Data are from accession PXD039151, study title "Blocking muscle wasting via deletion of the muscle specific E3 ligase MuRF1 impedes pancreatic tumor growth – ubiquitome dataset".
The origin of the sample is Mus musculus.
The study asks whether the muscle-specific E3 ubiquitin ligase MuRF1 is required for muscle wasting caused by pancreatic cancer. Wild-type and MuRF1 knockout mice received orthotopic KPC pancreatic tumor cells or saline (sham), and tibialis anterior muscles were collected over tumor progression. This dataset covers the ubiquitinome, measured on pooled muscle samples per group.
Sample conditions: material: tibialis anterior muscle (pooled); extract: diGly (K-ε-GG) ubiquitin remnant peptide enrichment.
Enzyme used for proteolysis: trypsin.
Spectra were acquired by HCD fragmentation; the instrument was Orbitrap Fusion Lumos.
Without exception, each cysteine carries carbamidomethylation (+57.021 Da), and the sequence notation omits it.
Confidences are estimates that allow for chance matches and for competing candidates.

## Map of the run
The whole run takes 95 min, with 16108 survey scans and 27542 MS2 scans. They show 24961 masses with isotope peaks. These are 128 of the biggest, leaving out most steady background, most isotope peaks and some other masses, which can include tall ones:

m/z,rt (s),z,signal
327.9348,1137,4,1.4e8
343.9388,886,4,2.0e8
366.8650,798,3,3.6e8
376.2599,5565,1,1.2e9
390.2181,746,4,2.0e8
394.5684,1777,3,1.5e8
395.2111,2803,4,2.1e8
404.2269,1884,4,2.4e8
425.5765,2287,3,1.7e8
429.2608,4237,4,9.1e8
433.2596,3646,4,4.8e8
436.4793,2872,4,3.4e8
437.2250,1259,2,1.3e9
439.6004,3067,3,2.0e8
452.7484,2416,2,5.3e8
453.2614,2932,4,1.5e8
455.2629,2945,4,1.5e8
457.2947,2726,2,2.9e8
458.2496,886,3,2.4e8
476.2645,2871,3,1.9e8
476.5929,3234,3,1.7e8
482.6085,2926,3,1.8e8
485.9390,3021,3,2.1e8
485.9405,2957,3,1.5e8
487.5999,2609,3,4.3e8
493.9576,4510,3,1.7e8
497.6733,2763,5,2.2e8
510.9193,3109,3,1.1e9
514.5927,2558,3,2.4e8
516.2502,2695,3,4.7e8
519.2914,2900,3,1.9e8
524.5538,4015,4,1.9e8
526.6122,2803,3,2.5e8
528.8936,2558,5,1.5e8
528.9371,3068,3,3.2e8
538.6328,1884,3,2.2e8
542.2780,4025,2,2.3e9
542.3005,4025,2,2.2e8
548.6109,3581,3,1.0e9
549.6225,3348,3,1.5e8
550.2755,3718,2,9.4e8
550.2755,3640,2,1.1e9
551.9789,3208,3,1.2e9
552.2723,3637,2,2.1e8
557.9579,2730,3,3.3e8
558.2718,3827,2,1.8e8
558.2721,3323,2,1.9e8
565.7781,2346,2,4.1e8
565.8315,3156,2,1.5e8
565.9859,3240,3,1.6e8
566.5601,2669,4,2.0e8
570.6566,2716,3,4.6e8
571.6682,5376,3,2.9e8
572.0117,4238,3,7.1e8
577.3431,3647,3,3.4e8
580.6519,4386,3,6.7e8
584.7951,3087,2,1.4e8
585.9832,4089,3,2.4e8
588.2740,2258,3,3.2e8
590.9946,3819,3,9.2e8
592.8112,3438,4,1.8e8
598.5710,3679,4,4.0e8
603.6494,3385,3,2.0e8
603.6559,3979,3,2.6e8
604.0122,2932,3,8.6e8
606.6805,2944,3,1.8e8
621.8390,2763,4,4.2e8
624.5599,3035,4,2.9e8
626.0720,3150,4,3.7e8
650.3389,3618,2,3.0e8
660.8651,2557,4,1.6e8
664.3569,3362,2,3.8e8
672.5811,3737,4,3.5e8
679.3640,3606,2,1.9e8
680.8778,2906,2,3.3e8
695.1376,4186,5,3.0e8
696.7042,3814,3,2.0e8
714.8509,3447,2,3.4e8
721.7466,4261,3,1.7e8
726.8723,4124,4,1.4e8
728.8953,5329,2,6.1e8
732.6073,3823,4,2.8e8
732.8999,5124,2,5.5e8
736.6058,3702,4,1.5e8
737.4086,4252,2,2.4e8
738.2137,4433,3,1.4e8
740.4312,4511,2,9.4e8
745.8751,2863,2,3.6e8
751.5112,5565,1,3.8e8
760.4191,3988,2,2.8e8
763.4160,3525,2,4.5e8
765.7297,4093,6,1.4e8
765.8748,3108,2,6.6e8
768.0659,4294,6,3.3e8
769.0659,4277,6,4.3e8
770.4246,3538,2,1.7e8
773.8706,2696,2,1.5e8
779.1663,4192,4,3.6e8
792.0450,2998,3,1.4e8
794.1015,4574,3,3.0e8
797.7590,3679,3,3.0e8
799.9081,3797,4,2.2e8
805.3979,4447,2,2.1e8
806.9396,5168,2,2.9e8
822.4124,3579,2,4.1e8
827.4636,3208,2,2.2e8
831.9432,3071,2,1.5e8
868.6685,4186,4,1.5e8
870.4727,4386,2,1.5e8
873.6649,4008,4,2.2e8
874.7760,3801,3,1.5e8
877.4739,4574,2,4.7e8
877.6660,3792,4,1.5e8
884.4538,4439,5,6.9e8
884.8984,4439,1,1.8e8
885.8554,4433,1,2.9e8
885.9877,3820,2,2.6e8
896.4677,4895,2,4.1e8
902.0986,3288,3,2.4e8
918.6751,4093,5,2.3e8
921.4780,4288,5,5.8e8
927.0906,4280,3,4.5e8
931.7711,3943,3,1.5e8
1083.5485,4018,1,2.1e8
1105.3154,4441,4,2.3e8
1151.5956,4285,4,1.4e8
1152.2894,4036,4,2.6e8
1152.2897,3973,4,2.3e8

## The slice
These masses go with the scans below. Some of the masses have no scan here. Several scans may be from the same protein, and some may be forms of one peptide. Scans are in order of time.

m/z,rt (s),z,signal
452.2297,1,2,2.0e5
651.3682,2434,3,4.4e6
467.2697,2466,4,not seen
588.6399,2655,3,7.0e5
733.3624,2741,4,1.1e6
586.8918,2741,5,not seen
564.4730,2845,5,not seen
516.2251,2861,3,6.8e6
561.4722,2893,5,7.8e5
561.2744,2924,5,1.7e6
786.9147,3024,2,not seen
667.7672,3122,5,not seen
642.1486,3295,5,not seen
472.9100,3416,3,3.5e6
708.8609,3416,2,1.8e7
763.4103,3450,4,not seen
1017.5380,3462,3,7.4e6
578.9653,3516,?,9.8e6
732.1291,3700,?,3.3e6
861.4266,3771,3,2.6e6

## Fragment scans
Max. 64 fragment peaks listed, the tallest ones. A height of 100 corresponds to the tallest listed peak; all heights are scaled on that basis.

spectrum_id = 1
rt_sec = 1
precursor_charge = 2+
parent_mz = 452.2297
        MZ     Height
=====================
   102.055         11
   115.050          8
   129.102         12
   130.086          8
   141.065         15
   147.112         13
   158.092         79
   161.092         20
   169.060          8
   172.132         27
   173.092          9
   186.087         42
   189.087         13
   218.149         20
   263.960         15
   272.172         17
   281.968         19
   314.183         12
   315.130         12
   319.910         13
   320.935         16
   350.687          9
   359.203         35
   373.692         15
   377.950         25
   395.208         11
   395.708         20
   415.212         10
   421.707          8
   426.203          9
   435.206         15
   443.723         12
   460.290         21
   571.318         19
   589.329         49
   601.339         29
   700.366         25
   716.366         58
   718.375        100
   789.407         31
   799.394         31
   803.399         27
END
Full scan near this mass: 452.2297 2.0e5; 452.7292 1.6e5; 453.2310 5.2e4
Possible sequences:
#1 NAEEK(+114.04)AK (prob. 99%)
Source protein: Myosin-4 (Myh4, Q5SX39) (or a close relative)
Fragment assignments:
102.055  imm E
129.102  y1-H2O
130.086  y1-NH3
147.112  y1
158.092  a2
169.060  b2-NH3
186.087  b2
218.149  y2
314.183  K(+114.04)A internal
315.130  b3
350.687  y5-H2O²⁺
395.208  y6²⁺
460.290  y3
571.318  y4-H2O
589.329  y4
700.366  y5-H2O
718.375  y5
789.407  y6

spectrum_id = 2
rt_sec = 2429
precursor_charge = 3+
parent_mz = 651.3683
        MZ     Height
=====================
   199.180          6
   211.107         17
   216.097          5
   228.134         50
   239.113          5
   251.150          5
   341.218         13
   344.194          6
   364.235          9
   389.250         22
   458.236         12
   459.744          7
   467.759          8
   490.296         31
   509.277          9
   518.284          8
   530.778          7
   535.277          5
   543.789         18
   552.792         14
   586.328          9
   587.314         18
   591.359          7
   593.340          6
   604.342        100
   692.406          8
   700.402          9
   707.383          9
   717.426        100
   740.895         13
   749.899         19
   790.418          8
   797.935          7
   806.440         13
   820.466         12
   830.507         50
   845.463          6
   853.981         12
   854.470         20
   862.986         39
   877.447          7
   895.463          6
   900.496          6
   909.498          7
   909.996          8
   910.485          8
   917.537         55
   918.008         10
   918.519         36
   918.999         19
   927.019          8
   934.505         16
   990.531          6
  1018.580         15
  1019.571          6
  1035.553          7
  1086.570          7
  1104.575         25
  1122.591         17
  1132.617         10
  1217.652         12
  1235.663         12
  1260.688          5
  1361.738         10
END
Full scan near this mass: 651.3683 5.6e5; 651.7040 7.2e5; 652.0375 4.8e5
Possible sequences:
#1 VQLLHTQNTSLINTK(+114.04)K (prob. 99%)
Source protein: Myosin-4 (Myh4, Q5SX39) (or a close relative)
Fragment assignments:
211.107  b2-NH3
216.097  NT internal
228.134  b2
239.113  HT internal
251.150  LH internal
341.218  b3
344.194  TK(+114.04) internal
364.235  LLH internal
389.250  y2
458.236  NTK(+114.04) internal
467.759  b8²⁺
490.296  y3
509.277  b9-H2O²⁺
518.284  b9²⁺
552.792  b10-H2O²⁺
586.328  y4-H2O
587.314  y4-NH3
591.359  b5
604.342  y4
692.406  b6
700.402  y5-NH3
717.426  y5
740.895  y12-H2O²⁺
749.899  y12²⁺
797.935  y13-NH3²⁺
806.440  y13²⁺
820.466  b7
830.507  y6
853.981  y14-H2O²⁺
854.470  y14-NH3²⁺
862.986  y14²⁺
917.537  y7
918.008  y15-H2O²⁺
927.019  y15²⁺
934.505  b8
1018.580  y8
1035.553  b9
1104.575  b10-H2O
1122.591  b10
1132.617  y9
1217.652  b11-H2O
1235.663  b11
1260.688  y10
1361.738  y11

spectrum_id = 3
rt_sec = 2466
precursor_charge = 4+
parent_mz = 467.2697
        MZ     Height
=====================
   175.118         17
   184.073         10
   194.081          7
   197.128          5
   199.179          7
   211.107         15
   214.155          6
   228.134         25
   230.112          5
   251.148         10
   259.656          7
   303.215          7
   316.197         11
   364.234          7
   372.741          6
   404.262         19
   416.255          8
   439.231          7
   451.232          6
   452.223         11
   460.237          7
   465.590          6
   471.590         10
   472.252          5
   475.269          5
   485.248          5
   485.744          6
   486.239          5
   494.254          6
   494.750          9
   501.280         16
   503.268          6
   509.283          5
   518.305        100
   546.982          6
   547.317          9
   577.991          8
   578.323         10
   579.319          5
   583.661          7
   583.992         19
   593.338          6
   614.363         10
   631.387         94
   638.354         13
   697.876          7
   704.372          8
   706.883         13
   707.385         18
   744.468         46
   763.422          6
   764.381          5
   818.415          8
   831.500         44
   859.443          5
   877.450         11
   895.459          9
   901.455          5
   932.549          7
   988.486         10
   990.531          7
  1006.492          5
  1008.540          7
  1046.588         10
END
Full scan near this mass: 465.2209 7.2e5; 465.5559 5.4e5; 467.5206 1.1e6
Against scan 2, this peptide measures about 86.03 Da lighter. Shared peaks include that scan's b2. Shifted by that mass: scan 2's y4 to 518.305, y5 to 631.387, y6 to 744.468, y7 to 831.500, y8 to 932.549.
Possible sequences:
#1 VQLLHTQNTSLINT(+27.99)KK (prob. 80%)
#2 VQLLHTQNTSLINTK(+27.99)K (prob. 10%)
Localization is not certain.
Source protein: Myosin-4 (Myh4, Q5SX39) (or a close relative)
Fragment assignments for the first candidate:
211.107  b2-NH3
228.134  b2
259.656  y4²⁺
316.197  y5²⁺
372.741  y6²⁺
416.255  y7²⁺
471.590  y12³⁺
501.280  y4-NH3
509.283  y13³⁺
518.305  y4
546.982  y14³⁺
547.317  y14³⁺ M+1
579.319  y10-NH3²⁺
614.363  y5-NH3
631.387  y5
638.354  y11²⁺
697.876  y12-H2O²⁺
706.883  y12²⁺
707.385  y12²⁺ M+1
744.468  y6
763.422  y13²⁺
831.500  y7
932.549  y8
1046.588  y9

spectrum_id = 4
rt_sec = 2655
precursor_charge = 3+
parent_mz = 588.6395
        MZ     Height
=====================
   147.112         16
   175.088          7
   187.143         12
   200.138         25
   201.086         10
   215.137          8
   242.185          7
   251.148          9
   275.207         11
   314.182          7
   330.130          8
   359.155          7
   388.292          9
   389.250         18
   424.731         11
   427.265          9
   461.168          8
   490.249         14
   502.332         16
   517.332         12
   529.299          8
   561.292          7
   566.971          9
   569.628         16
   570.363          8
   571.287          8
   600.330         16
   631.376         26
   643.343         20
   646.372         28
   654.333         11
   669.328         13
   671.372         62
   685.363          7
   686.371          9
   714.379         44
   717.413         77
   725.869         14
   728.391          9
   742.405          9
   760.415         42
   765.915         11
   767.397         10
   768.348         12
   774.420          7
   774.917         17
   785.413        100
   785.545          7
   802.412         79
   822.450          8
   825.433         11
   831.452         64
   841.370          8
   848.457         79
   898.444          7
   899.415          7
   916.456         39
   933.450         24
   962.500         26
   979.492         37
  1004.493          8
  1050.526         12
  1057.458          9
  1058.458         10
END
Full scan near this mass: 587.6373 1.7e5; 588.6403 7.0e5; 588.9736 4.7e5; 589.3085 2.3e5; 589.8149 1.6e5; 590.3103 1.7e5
Possible sequences:
#1 K(+114.04)AITDAAMMAEELKK (prob. 95%)
Source protein: Myosin-4 (Myh4, Q5SX39) (or a close relative)
Fragment assignments:
147.112  y1
187.143  IT-CO internal
201.086  AE internal
215.137  IT internal
242.185  LK internal
275.207  y2
314.182  b2
330.130  AEE internal
359.155  TDAA internal
388.292  y3
424.731  y7²⁺
427.265  b3
461.168  MAEE internal
490.249  y8²⁺
517.332  y4
561.292  y10²⁺
643.343  b5
646.372  y5
669.328  y12²⁺
714.379  b6
717.413  y6
725.869  y13²⁺
767.397  b7-H2O
785.413  b7
848.457  y7
898.444  b8-H2O
899.415  b8-NH3
916.456  b8
979.492  y8
1050.526  y9

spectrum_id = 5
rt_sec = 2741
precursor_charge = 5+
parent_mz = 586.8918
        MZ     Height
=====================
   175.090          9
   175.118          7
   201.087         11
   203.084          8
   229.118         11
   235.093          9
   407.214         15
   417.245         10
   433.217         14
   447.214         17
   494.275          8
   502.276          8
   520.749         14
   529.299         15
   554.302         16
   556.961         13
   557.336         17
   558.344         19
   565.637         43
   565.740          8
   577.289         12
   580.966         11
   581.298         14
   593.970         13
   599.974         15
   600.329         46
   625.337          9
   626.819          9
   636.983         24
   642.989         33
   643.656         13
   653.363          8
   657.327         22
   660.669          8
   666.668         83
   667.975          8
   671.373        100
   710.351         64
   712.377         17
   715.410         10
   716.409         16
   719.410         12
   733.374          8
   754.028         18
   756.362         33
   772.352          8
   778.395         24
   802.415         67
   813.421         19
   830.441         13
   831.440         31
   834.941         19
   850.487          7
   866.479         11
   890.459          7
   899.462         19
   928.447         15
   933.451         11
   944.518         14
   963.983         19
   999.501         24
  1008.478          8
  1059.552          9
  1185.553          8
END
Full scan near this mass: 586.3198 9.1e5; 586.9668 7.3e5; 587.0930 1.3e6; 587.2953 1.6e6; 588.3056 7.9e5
Possible sequences:
#1 KAITDAAMMAEELK(+114.04)KEQDTSAHLER (prob. 95%)
Source protein: Myosin-4 (Myh4, Q5SX39) (or a close relative)
Fragment assignments:
175.090  AM-CO internal
175.118  y1
201.087  AE internal
203.084  AM internal
407.214  y7²⁺
417.245  y3
529.299  b5
554.302  y4
556.961  y13³⁺
599.974  y14³⁺
600.329  b6
625.337  y5
642.989  y15³⁺
653.363  b7-H2O
657.327  y11²⁺
666.668  y16³⁺
671.373  b7
710.351  y17³⁺
712.377  y6
754.028  y18³⁺
778.395  y12²⁺
802.415  b8
813.421  y7
834.941  y13²⁺
890.459  y14-H2O²⁺
899.462  y14²⁺
928.447  y8
933.451  b9
963.983  y15²⁺
999.501  y16²⁺
1185.553  y10
Probably co-isolated: FREWHHFLVVNM(+15.99)K, 3+, precursor 586.97. Ions: b3 433.217, y6 719.410, b5 756.362, y7 866.479

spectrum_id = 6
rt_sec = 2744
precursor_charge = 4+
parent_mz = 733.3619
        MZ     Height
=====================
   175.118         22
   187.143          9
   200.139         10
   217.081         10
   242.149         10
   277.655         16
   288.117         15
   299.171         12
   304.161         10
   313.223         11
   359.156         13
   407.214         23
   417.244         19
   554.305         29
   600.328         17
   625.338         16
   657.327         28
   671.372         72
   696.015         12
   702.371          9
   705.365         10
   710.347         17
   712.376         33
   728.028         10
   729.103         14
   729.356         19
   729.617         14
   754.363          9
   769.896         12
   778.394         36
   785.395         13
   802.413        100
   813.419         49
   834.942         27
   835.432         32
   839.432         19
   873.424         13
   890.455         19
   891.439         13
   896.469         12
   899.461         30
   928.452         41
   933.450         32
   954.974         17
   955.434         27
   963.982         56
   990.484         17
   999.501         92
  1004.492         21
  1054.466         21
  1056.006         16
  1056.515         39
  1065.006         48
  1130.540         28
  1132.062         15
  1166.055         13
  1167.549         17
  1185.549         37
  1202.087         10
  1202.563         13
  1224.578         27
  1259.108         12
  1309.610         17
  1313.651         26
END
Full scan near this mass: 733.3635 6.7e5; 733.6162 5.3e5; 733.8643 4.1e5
The same neutral mass as scan 5, at another charge and at about the same time. Shared peaks include that scan's y10, y11²⁺, y12²⁺, y13²⁺, y14²⁺, y15²⁺, y16²⁺ and y17³⁺.
Possible sequences:
#1 KAITDAAMMAEELK(+114.04)KEQDTSAHLER (prob. 98%)
Source protein: Myosin-4 (Myh4, Q5SX39) (or a close relative)
Fragment assignments:
175.118  y1
200.139  b2
217.081  TD internal
277.655  y4²⁺
288.117  TDA internal
304.161  y2
313.223  b3
359.156  TDAA internal
407.214  y7²⁺
417.244  y3
554.305  y4
600.328  b6
625.338  y5
657.327  y11²⁺
671.372  b7
710.347  y17³⁺
712.376  y6
729.103  p-NH3⁴⁺
729.356  p-NH3⁴⁺ M+1
769.896  y12-NH3²⁺
778.394  y12²⁺
785.395  b8-NH3
802.413  b8
813.419  y7
834.942  y13²⁺
873.424  y22³⁺
890.455  y14-H2O²⁺
899.461  y14²⁺
928.452  y8
933.450  b9
954.974  y15-H2O²⁺
963.982  y15²⁺
990.484  y16-H2O²⁺
999.501  y16²⁺
1004.492  b10
1056.006  y17-H2O²⁺
1056.515  y9
1065.006  y17²⁺
1130.540  y18²⁺
1166.055  y19²⁺
1167.549  y10-H2O
1185.549  y10
1259.108  y21²⁺
1309.610  y22²⁺
1313.651  y11

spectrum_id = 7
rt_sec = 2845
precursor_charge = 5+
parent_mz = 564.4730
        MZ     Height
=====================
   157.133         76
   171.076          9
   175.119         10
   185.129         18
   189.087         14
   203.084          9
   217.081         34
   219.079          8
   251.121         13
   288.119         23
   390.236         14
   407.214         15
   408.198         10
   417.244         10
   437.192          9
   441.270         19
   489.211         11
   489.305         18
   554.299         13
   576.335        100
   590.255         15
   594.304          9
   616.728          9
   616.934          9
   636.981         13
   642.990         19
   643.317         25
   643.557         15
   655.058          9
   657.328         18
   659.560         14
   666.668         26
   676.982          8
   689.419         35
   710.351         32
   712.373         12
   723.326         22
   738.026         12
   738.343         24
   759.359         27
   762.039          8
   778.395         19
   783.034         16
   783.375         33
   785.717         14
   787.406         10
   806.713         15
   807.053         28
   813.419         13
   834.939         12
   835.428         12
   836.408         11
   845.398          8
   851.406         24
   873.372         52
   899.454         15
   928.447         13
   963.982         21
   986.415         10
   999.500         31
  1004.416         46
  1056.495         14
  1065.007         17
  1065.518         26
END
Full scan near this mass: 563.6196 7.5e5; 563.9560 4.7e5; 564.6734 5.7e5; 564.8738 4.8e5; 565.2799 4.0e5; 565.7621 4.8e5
Relative to scan 6, this peptide measures about 112.09 Da lighter. Recurring here: that scan's y11²⁺, y12²⁺, y13²⁺, y14²⁺, y15²⁺, y16²⁺, y17²⁺ and y17³⁺.
Possible sequences:
#1 AITDAAM(+15.99)MAEELK(+114.04)KEQDTSAHLER (prob. 65%)
#2 AITDAAMM(+15.99)AEELK(+114.04)KEQDTSAHLER (prob. 25%)
#3 AITDAAM(+15.99)MAEELKK(+114.04)EQDTSAHLER (prob. 10%)
Localization is not certain.
Source protein: Myosin-4 (Myh4, Q5SX39) (or a close relative)
Fragment assignments for the first candidate:
157.133  a2
175.119  y1
185.129  b2
288.119  TDA internal
407.214  y7²⁺
417.244  y3
554.299  y4
642.990  y15³⁺
657.328  y11²⁺
666.668  y16³⁺
710.351  y17³⁺
712.373  y6
759.359  y18³⁺
778.395  y12²⁺
783.034  y19³⁺
783.375  y19³⁺ M+1
806.713  y20³⁺
807.053  y20³⁺ M+1
813.419  y7
834.939  y13²⁺
899.454  y14²⁺
928.447  y8
963.982  y15²⁺
999.500  y16²⁺
1056.495  y9
1065.007  y17²⁺
1065.518  y17²⁺ M+1
Probably co-isolated: TSYHTPADMLSVTAAK, 3+, precursor 564.95. Ions: b2 189.087, y4 390.236, b4 489.211, y5 489.305, y6 576.335, b5 590.255, y7 689.419, b8 873.372, b9 1004.416

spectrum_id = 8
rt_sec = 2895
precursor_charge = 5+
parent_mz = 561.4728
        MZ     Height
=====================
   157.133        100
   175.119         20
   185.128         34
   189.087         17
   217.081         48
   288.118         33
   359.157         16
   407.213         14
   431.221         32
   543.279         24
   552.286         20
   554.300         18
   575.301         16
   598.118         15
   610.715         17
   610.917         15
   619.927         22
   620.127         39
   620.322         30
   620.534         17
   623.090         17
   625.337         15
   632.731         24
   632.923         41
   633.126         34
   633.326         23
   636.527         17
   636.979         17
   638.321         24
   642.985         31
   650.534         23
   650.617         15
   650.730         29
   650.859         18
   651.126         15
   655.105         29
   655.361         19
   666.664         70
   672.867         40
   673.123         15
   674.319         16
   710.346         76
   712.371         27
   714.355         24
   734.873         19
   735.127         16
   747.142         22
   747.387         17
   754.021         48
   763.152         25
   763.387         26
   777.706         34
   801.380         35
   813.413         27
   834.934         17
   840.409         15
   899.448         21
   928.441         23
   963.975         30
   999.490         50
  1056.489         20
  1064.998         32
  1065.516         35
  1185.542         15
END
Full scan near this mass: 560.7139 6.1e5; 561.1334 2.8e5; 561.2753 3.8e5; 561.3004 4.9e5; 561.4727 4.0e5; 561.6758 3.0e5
Possible sequences:
#1 AITDAAMMAEELKK(+114.04)EQDTSAHLER at M+1 (prob. 65%)
#2 AITDAAMMAEELK(+114.04)KEQDTSAHLER at M+1 (prob. 35%)
Localization is not certain.
Source protein: Myosin-4 (Myh4, Q5SX39) (or a close relative)
Fragment assignments for the first candidate:
157.133  a2
175.119  y1
185.128  b2
189.087  TS internal
217.081  TD internal
288.118  TDA internal
359.157  TDAA internal
407.213  y7²⁺
543.279  b6
554.300  y4
625.337  y5
642.985  y15³⁺
666.664  y16³⁺
674.319  b7
710.346  y17³⁺
712.371  y6
714.355  y11²⁺
754.021  y18³⁺
777.706  y19³⁺
801.380  y20³⁺
813.413  y7
834.934  y13²⁺
899.448  y14²⁺
928.441  y8
963.975  y15²⁺
999.490  y16²⁺
1056.489  y9
1064.998  y17²⁺
1185.542  y10

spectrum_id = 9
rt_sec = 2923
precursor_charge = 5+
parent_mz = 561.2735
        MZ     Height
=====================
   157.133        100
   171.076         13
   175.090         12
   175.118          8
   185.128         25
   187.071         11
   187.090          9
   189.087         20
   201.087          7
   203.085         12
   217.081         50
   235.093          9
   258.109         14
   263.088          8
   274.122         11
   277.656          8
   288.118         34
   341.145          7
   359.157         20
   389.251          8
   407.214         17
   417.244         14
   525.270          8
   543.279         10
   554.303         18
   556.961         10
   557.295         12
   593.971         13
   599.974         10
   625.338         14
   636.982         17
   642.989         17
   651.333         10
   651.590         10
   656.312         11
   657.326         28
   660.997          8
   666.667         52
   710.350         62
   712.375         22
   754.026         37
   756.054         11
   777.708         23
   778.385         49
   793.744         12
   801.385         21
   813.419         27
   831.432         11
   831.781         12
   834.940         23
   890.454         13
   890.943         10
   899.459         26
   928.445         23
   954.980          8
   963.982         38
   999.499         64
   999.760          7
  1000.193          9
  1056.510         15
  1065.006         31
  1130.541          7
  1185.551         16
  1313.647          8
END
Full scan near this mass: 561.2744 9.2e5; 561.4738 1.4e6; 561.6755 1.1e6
Compared with scan 6, the neutral mass is about 128.09 Da lighter. The peaks in common include that scan's y12²⁺, y13²⁺, y14²⁺, y15²⁺, y16²⁺, y17²⁺, y17³⁺ and y18²⁺. Moved by the same mass: that scan's b7 to 543.279 (b6 here).
Possible sequences:
#1 AITDAAMMAEELK(+114.04)KEQDTSAHLER (prob. 98%)
Source protein: Myosin-4 (Myh4, Q5SX39) (or a close relative)
Fragment assignments:
157.133  a2
171.076  TS-H2O internal
175.090  AM-CO internal
175.118  y1
185.128  b2
187.071  DA internal
189.087  TS internal
201.087  AE internal
203.085  AM internal
217.081  TD internal
235.093  MM-CO internal
258.109  EQ internal
263.088  MM internal
274.122  AAM internal
277.656  y4²⁺
288.118  TDA internal
359.157  TDAA internal
407.214  y7²⁺
417.244  y3
525.270  b6-H2O
543.279  b6
554.303  y4
556.961  y13³⁺
557.295  y13³⁺ M+1
599.974  y14³⁺
625.338  y5
642.989  y15³⁺
656.312  b7-H2O
657.326  y11²⁺
666.667  y16³⁺
710.350  y17³⁺
712.375  y6
754.026  y18³⁺
777.708  y19³⁺
778.385  y12²⁺
801.385  y20³⁺
813.419  y7
834.940  y13²⁺
890.454  y14-H2O²⁺
890.943  y14-NH3²⁺
899.459  y14²⁺
928.445  y8
954.980  y15-H2O²⁺
963.982  y15²⁺
999.499  y16²⁺
1056.510  y9
1065.006  y17²⁺
1130.541  y18²⁺
1185.551  y10
1313.647  y11

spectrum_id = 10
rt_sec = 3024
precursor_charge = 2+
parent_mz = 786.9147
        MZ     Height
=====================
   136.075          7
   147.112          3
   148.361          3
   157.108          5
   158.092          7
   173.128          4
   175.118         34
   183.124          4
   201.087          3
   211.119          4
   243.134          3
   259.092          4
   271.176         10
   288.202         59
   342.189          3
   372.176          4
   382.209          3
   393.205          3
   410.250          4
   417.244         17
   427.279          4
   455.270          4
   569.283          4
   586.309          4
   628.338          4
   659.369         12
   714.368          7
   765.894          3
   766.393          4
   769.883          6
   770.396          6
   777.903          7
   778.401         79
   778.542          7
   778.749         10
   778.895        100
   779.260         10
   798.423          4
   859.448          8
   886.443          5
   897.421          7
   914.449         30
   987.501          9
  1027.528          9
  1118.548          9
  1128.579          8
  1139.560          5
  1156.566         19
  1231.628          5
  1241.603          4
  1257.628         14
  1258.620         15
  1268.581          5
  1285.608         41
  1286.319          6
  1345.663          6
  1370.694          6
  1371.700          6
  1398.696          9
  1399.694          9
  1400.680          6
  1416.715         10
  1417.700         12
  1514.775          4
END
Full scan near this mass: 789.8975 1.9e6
Possible sequences:
#1 RANLMQAEIEELR (prob. 99%)
Source protein: Myosin-4 (Myh4, Q5SX39)
Fragment assignments:
157.108  y1-H2O
158.092  y1-NH3
175.118  y1
201.087  AE internal
211.119  b2-NH3
243.134  EI internal
259.092  EE internal
271.176  y2-NH3
288.202  y2
342.189  b3
372.176  EIE internal
393.205  b7²⁺
417.244  y3
455.270  b4
569.283  b5-NH3
586.309  b5
659.369  y5
714.368  b6
770.396  y6-H2O
777.903  p-H2O²⁺
778.401  p-NH3²⁺
859.448  y7
897.421  b8-NH3
914.449  b8
987.501  y8
1027.528  b9
1118.548  y9
1128.579  a10
1156.566  b10
1231.628  y10
1268.581  b11-NH3
1285.608  b11
1345.663  y11
1370.694  a12
1371.700  a12 M+1
1398.696  b12
1399.694  y12-NH3
1416.715  y12

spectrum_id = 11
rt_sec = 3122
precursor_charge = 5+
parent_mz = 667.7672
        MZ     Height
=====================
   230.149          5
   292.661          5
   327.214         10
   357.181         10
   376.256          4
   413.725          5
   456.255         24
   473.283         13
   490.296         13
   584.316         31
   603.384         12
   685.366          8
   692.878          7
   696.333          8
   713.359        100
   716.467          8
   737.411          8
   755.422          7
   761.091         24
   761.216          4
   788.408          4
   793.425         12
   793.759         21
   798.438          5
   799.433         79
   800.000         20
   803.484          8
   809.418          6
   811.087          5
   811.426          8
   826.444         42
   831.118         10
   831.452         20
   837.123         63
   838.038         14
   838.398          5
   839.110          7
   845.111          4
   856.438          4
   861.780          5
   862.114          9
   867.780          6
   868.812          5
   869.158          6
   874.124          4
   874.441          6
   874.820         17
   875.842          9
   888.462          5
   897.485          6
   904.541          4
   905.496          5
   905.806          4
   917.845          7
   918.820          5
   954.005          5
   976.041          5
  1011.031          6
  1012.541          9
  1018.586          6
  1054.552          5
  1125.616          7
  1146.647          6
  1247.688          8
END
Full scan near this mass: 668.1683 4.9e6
Possible sequences:
#1 RVAEQELLDASERVQLLHTQNTSLINTKK (prob. 99%)
Source protein: Myosin-4 (Myh4, Q5SX39)
Fragment assignments:
230.149  TK internal
292.661  b5²⁺
327.214  b3
357.181  b6²⁺
376.256  y3
413.725  b7²⁺
456.255  b4
490.296  y4
584.316  b5
603.384  y5
685.366  a6
692.878  y12²⁺
696.333  b6-NH3
713.359  b6
716.467  y6
737.411  y19³⁺
761.091  y20³⁺
799.433  y21³⁺
803.484  y7
809.418  b7-NH3
811.087  b21³⁺
811.426  b21³⁺ M+1
826.444  b7
837.123  y22³⁺
874.820  y23³⁺
904.541  y8
917.845  y24³⁺
976.041  b17²⁺
1018.586  y9
1054.552  b9
1146.647  y10
1247.688  y11

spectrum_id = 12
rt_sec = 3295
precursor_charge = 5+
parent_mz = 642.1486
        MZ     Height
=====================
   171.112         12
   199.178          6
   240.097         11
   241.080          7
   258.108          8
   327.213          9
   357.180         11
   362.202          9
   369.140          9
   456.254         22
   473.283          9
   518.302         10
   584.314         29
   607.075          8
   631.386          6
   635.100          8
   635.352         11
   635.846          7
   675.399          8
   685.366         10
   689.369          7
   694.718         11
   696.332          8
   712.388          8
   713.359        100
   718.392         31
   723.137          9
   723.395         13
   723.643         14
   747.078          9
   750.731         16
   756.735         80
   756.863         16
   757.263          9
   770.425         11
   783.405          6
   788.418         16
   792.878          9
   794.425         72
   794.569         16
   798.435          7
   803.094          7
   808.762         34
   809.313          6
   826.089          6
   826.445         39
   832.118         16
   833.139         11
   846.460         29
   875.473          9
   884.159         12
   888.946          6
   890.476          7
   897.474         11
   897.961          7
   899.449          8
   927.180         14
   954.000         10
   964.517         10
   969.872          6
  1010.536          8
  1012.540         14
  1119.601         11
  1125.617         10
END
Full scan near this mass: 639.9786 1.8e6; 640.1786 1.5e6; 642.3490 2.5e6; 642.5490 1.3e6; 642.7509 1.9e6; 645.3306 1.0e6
Compared with scan 11, this peptide measures about 128.09 Da lighter. The peaks in common include scan 11's b3, b4, b5, b6, b6²⁺ and b7. Moved by the same mass, divided by the ion's charge: scan 11's y4 to 362.202 (y3 here), y7 to 675.399 (y6 here), y11 to 1119.601 (y10 here), y19³⁺ to 694.718 (y18³⁺ here), y20³⁺ to 718.392 (y19³⁺ here).
Possible sequences:
#1 RVAEQELLDASERVQLLHTQNTSLINTK (prob. 90%)
Source protein: Myosin-4 (Myh4, Q5SX39)
Fragment assignments:
171.112  VA internal
240.097  EQ-H2O internal
258.108  EQ internal
327.213  b3
357.180  b6²⁺
362.202  y3
456.254  b4
584.314  b5
675.399  y6
685.366  y12²⁺
694.718  y18³⁺
696.332  b6-NH3
713.359  b6
718.392  y19³⁺
756.735  y20³⁺
794.425  y21³⁺
826.445  b7
832.118  y22³⁺
846.460  y15-H2O²⁺
1119.601  y10

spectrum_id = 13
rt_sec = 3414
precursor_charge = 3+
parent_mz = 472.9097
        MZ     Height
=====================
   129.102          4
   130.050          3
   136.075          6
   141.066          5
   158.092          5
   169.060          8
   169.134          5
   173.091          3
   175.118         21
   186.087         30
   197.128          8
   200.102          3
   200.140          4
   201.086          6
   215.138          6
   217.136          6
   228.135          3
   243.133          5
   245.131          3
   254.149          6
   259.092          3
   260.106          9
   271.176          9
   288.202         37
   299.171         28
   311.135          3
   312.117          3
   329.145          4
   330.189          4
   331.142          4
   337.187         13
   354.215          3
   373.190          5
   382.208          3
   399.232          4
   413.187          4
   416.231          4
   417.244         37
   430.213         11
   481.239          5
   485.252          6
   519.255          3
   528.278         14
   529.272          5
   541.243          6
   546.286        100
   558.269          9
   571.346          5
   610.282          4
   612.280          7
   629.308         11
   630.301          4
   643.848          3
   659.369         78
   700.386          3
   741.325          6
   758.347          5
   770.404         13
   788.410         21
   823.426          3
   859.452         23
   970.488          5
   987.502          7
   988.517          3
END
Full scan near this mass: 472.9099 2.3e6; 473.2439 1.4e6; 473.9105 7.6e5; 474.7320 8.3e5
Relative to scan 10, the neutral mass is about 156.11 Da lighter. The peaks in common include that scan's y1, y2, y3, y5, y7 and y8. Moved by the same mass: scan 10's b3 to 186.087 (b2 here), b5 to 430.213 (b4 here), b6 to 558.269 (b5 here), b8 to 758.347 (b7 here).
Possible sequences:
#1 ANLMQAEIEELR (prob. 99%)
Source protein: Myosin-4 (Myh4, Q5SX39)
Fragment assignments:
158.092  a2
169.060  b2-NH3
173.091  AE-CO internal
175.118  y1
186.087  b2
200.102  QA internal
200.140  NL-CO internal
201.086  AE internal
215.138  EI-CO internal
217.136  LM-CO internal
228.135  NL internal
243.133  EI internal
245.131  LM internal
259.092  EE internal
260.106  MQ internal
271.176  a3
288.202  y2
299.171  b3
311.135  QAE-H2O internal
329.145  QAE internal
330.189  y5²⁺
331.142  MQA internal
373.190  LMQ internal
399.232  y3-H2O
413.187  b4-NH3
417.244  y3
430.213  b4
485.252  y8-H2O²⁺
528.278  y4-H2O
541.243  b5-NH3
546.286  y4
558.269  b5
612.280  b6-NH3
629.308  b6
659.369  y5
741.325  b7-NH3
758.347  b7
770.404  y6-H2O
788.410  y6
859.452  y7
970.488  y8-NH3
987.502  y8

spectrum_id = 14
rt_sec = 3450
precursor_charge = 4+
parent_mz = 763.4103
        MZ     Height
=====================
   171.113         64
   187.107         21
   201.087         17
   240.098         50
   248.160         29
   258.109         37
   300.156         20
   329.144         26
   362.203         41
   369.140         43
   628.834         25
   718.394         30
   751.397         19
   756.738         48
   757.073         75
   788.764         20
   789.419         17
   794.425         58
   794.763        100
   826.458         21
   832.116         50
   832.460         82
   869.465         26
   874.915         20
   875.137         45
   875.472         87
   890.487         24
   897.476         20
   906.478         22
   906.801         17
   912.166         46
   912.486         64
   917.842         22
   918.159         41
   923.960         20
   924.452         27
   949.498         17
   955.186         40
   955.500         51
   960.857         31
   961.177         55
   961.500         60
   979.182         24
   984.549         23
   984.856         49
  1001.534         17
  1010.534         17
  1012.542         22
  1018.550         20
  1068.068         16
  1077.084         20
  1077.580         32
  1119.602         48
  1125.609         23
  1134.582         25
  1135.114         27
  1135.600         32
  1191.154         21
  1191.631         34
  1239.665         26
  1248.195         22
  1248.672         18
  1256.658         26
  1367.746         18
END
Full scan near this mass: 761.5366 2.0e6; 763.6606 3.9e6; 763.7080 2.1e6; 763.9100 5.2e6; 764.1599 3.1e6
Compared with scan 12, the neutral mass is about 156.09 Da lighter. The peaks in common include scan 12's y3, y10, y19³⁺, y20³⁺, y21³⁺ and y22³⁺. Shifted by that mass: scan 12's b3 to 171.113 (b2 here), b4 to 300.156 (b3 here).
Possible sequences:
#1 VAEQELLDASERVQLLHTQNTSLINTK (prob. 99%)
Source protein: Myosin-4 (Myh4, Q5SX39)
Fragment assignments:
171.113  b2
248.160  y2
300.156  b3
329.144  AEQ internal
362.203  y3
628.834  y11²⁺
718.394  y19³⁺
756.738  y20³⁺
757.073  y20³⁺ M+1
794.425  y21³⁺
794.763  y21³⁺ M+1
832.116  y22³⁺
875.137  y23³⁺
875.472  y23³⁺ M+1
890.487  y8
1001.534  y9-NH3
1018.550  y9
1068.068  y19-H2O²⁺
1077.084  y19²⁺
1077.580  y19²⁺ M+1
1119.602  y10
1125.609  y20-H2O²⁺
1134.582  y20²⁺
1191.154  y21²⁺
1256.658  y11

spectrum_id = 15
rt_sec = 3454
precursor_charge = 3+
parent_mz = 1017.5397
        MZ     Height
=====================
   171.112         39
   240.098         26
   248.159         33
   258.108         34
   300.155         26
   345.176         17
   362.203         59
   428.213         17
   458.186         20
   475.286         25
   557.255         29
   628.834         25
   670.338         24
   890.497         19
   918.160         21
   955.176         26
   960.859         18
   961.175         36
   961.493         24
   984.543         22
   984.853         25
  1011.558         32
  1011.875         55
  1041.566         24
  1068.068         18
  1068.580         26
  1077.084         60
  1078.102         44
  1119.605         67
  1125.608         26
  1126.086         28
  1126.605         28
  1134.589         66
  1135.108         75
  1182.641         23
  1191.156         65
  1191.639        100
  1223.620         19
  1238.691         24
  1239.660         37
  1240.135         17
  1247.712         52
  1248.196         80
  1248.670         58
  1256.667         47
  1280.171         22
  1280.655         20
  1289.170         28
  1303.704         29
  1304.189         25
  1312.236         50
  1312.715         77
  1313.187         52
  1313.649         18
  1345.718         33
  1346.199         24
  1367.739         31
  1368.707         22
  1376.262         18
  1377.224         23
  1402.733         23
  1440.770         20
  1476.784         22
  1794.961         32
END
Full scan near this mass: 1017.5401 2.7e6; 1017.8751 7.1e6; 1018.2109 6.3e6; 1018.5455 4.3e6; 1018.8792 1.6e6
The same neutral mass as scan 14, at another charge and at about the same time. The peaks in common include that scan's y3, y8, y10, y11, y11²⁺, y19²⁺, y20²⁺ and y21²⁺.
Possible sequences:
#1 VAEQELLDASERVQLLHTQNTSLINTK (prob. 99%)
Source protein: Myosin-4 (Myh4, Q5SX39)
Fragment assignments:
171.112  b2
240.098  EQ-H2O internal
248.159  y2
258.108  EQ internal
300.155  b3
345.176  y3-NH3
362.203  y3
428.213  b4
458.186  AEQE internal
475.286  y4
557.255  b5
628.834  y11²⁺
670.338  b6
890.497  y8
1011.875  p-NH3³⁺
1041.566  y18²⁺
1068.068  y19-H2O²⁺
1068.580  y19-NH3²⁺
1077.084  y19²⁺
1119.605  y10
1125.608  y20-H2O²⁺
1126.086  y20-NH3²⁺
1134.589  y20²⁺
1182.641  y21-NH3²⁺
1191.156  y21²⁺
1223.620  b22-NH3²⁺
1238.691  y22-H2O²⁺
1256.667  y11
1280.171  b23-NH3²⁺
1303.704  y23-NH3²⁺
1367.739  y24-NH3²⁺
1440.770  y25²⁺
1794.961  b16

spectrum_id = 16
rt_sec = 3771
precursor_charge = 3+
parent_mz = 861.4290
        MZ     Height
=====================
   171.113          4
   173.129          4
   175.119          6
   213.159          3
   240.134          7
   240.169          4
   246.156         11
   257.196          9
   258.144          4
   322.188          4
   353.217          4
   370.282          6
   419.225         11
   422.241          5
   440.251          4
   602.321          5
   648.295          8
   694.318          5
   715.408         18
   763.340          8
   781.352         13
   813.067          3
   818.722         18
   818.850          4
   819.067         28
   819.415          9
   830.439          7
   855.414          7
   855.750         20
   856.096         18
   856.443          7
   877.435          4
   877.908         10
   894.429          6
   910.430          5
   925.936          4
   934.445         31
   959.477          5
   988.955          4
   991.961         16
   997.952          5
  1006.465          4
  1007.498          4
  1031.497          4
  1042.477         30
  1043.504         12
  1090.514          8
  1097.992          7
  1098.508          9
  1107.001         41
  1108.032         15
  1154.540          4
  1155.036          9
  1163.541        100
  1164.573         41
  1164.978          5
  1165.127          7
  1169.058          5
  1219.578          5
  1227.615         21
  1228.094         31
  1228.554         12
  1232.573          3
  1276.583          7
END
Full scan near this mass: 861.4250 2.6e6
Possible sequences: none found

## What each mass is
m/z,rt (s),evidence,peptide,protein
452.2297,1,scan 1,NAEEK(+114.04)AK,Myh4 (or a close relative)
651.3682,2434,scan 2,VQLLHTQNTSLINTK(+114.04)K,Myh4 (or a close relative)
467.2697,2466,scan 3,VQLLHTQNTSLINT(+27.99)KK (site uncertain),Myh4 (or a close relative)
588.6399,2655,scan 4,K(+114.04)AITDAAMMAEELKK,Myh4 (or a close relative)
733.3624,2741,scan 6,KAITDAAMMAEELK(+114.04)KEQDTSAHLER,Myh4 (or a close relative)
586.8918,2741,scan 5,KAITDAAMMAEELK(+114.04)KEQDTSAHLER,Myh4 (or a close relative)
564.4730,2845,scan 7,AITDAAM(+15.99)MAEELK(+114.04)KEQDTSAHLER (site uncertain),Myh4 (or a close relative)
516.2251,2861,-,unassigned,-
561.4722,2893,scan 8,AITDAAMMAEELKK(+114.04)EQDTSAHLER at M+1 (site uncertain),Myh4 (or a close relative)
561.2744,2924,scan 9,AITDAAMMAEELK(+114.04)KEQDTSAHLER,Myh4 (or a close relative)
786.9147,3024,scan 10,RANLMQAEIEELR,Myh4
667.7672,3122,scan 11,RVAEQELLDASERVQLLHTQNTSLINTKK,Myh4
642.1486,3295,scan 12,RVAEQELLDASERVQLLHTQNTSLINTK,Myh4
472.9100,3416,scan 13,ANLMQAEIEELR,Myh4
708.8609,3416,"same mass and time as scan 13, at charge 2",ANLMQAEIEELR,Myh4
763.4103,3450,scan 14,VAEQELLDASERVQLLHTQNTSLINTK,Myh4
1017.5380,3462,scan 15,VAEQELLDASERVQLLHTQNTSLINTK,Myh4
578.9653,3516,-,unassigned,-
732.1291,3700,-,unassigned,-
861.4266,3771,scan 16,unassigned,-

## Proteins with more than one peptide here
- Scans 1, 2, 3, 4, 5, 6, 7, 8, 9, 10, 11, 12, 13, 14 and 15: 10 peptides of Myosin-4 (Myh4, Q5SX39). These scans cover residues 1681-1693, 1704-1732 and 1754-1785 of its 1939 residues. 5 of the peptides could also come from a close relative.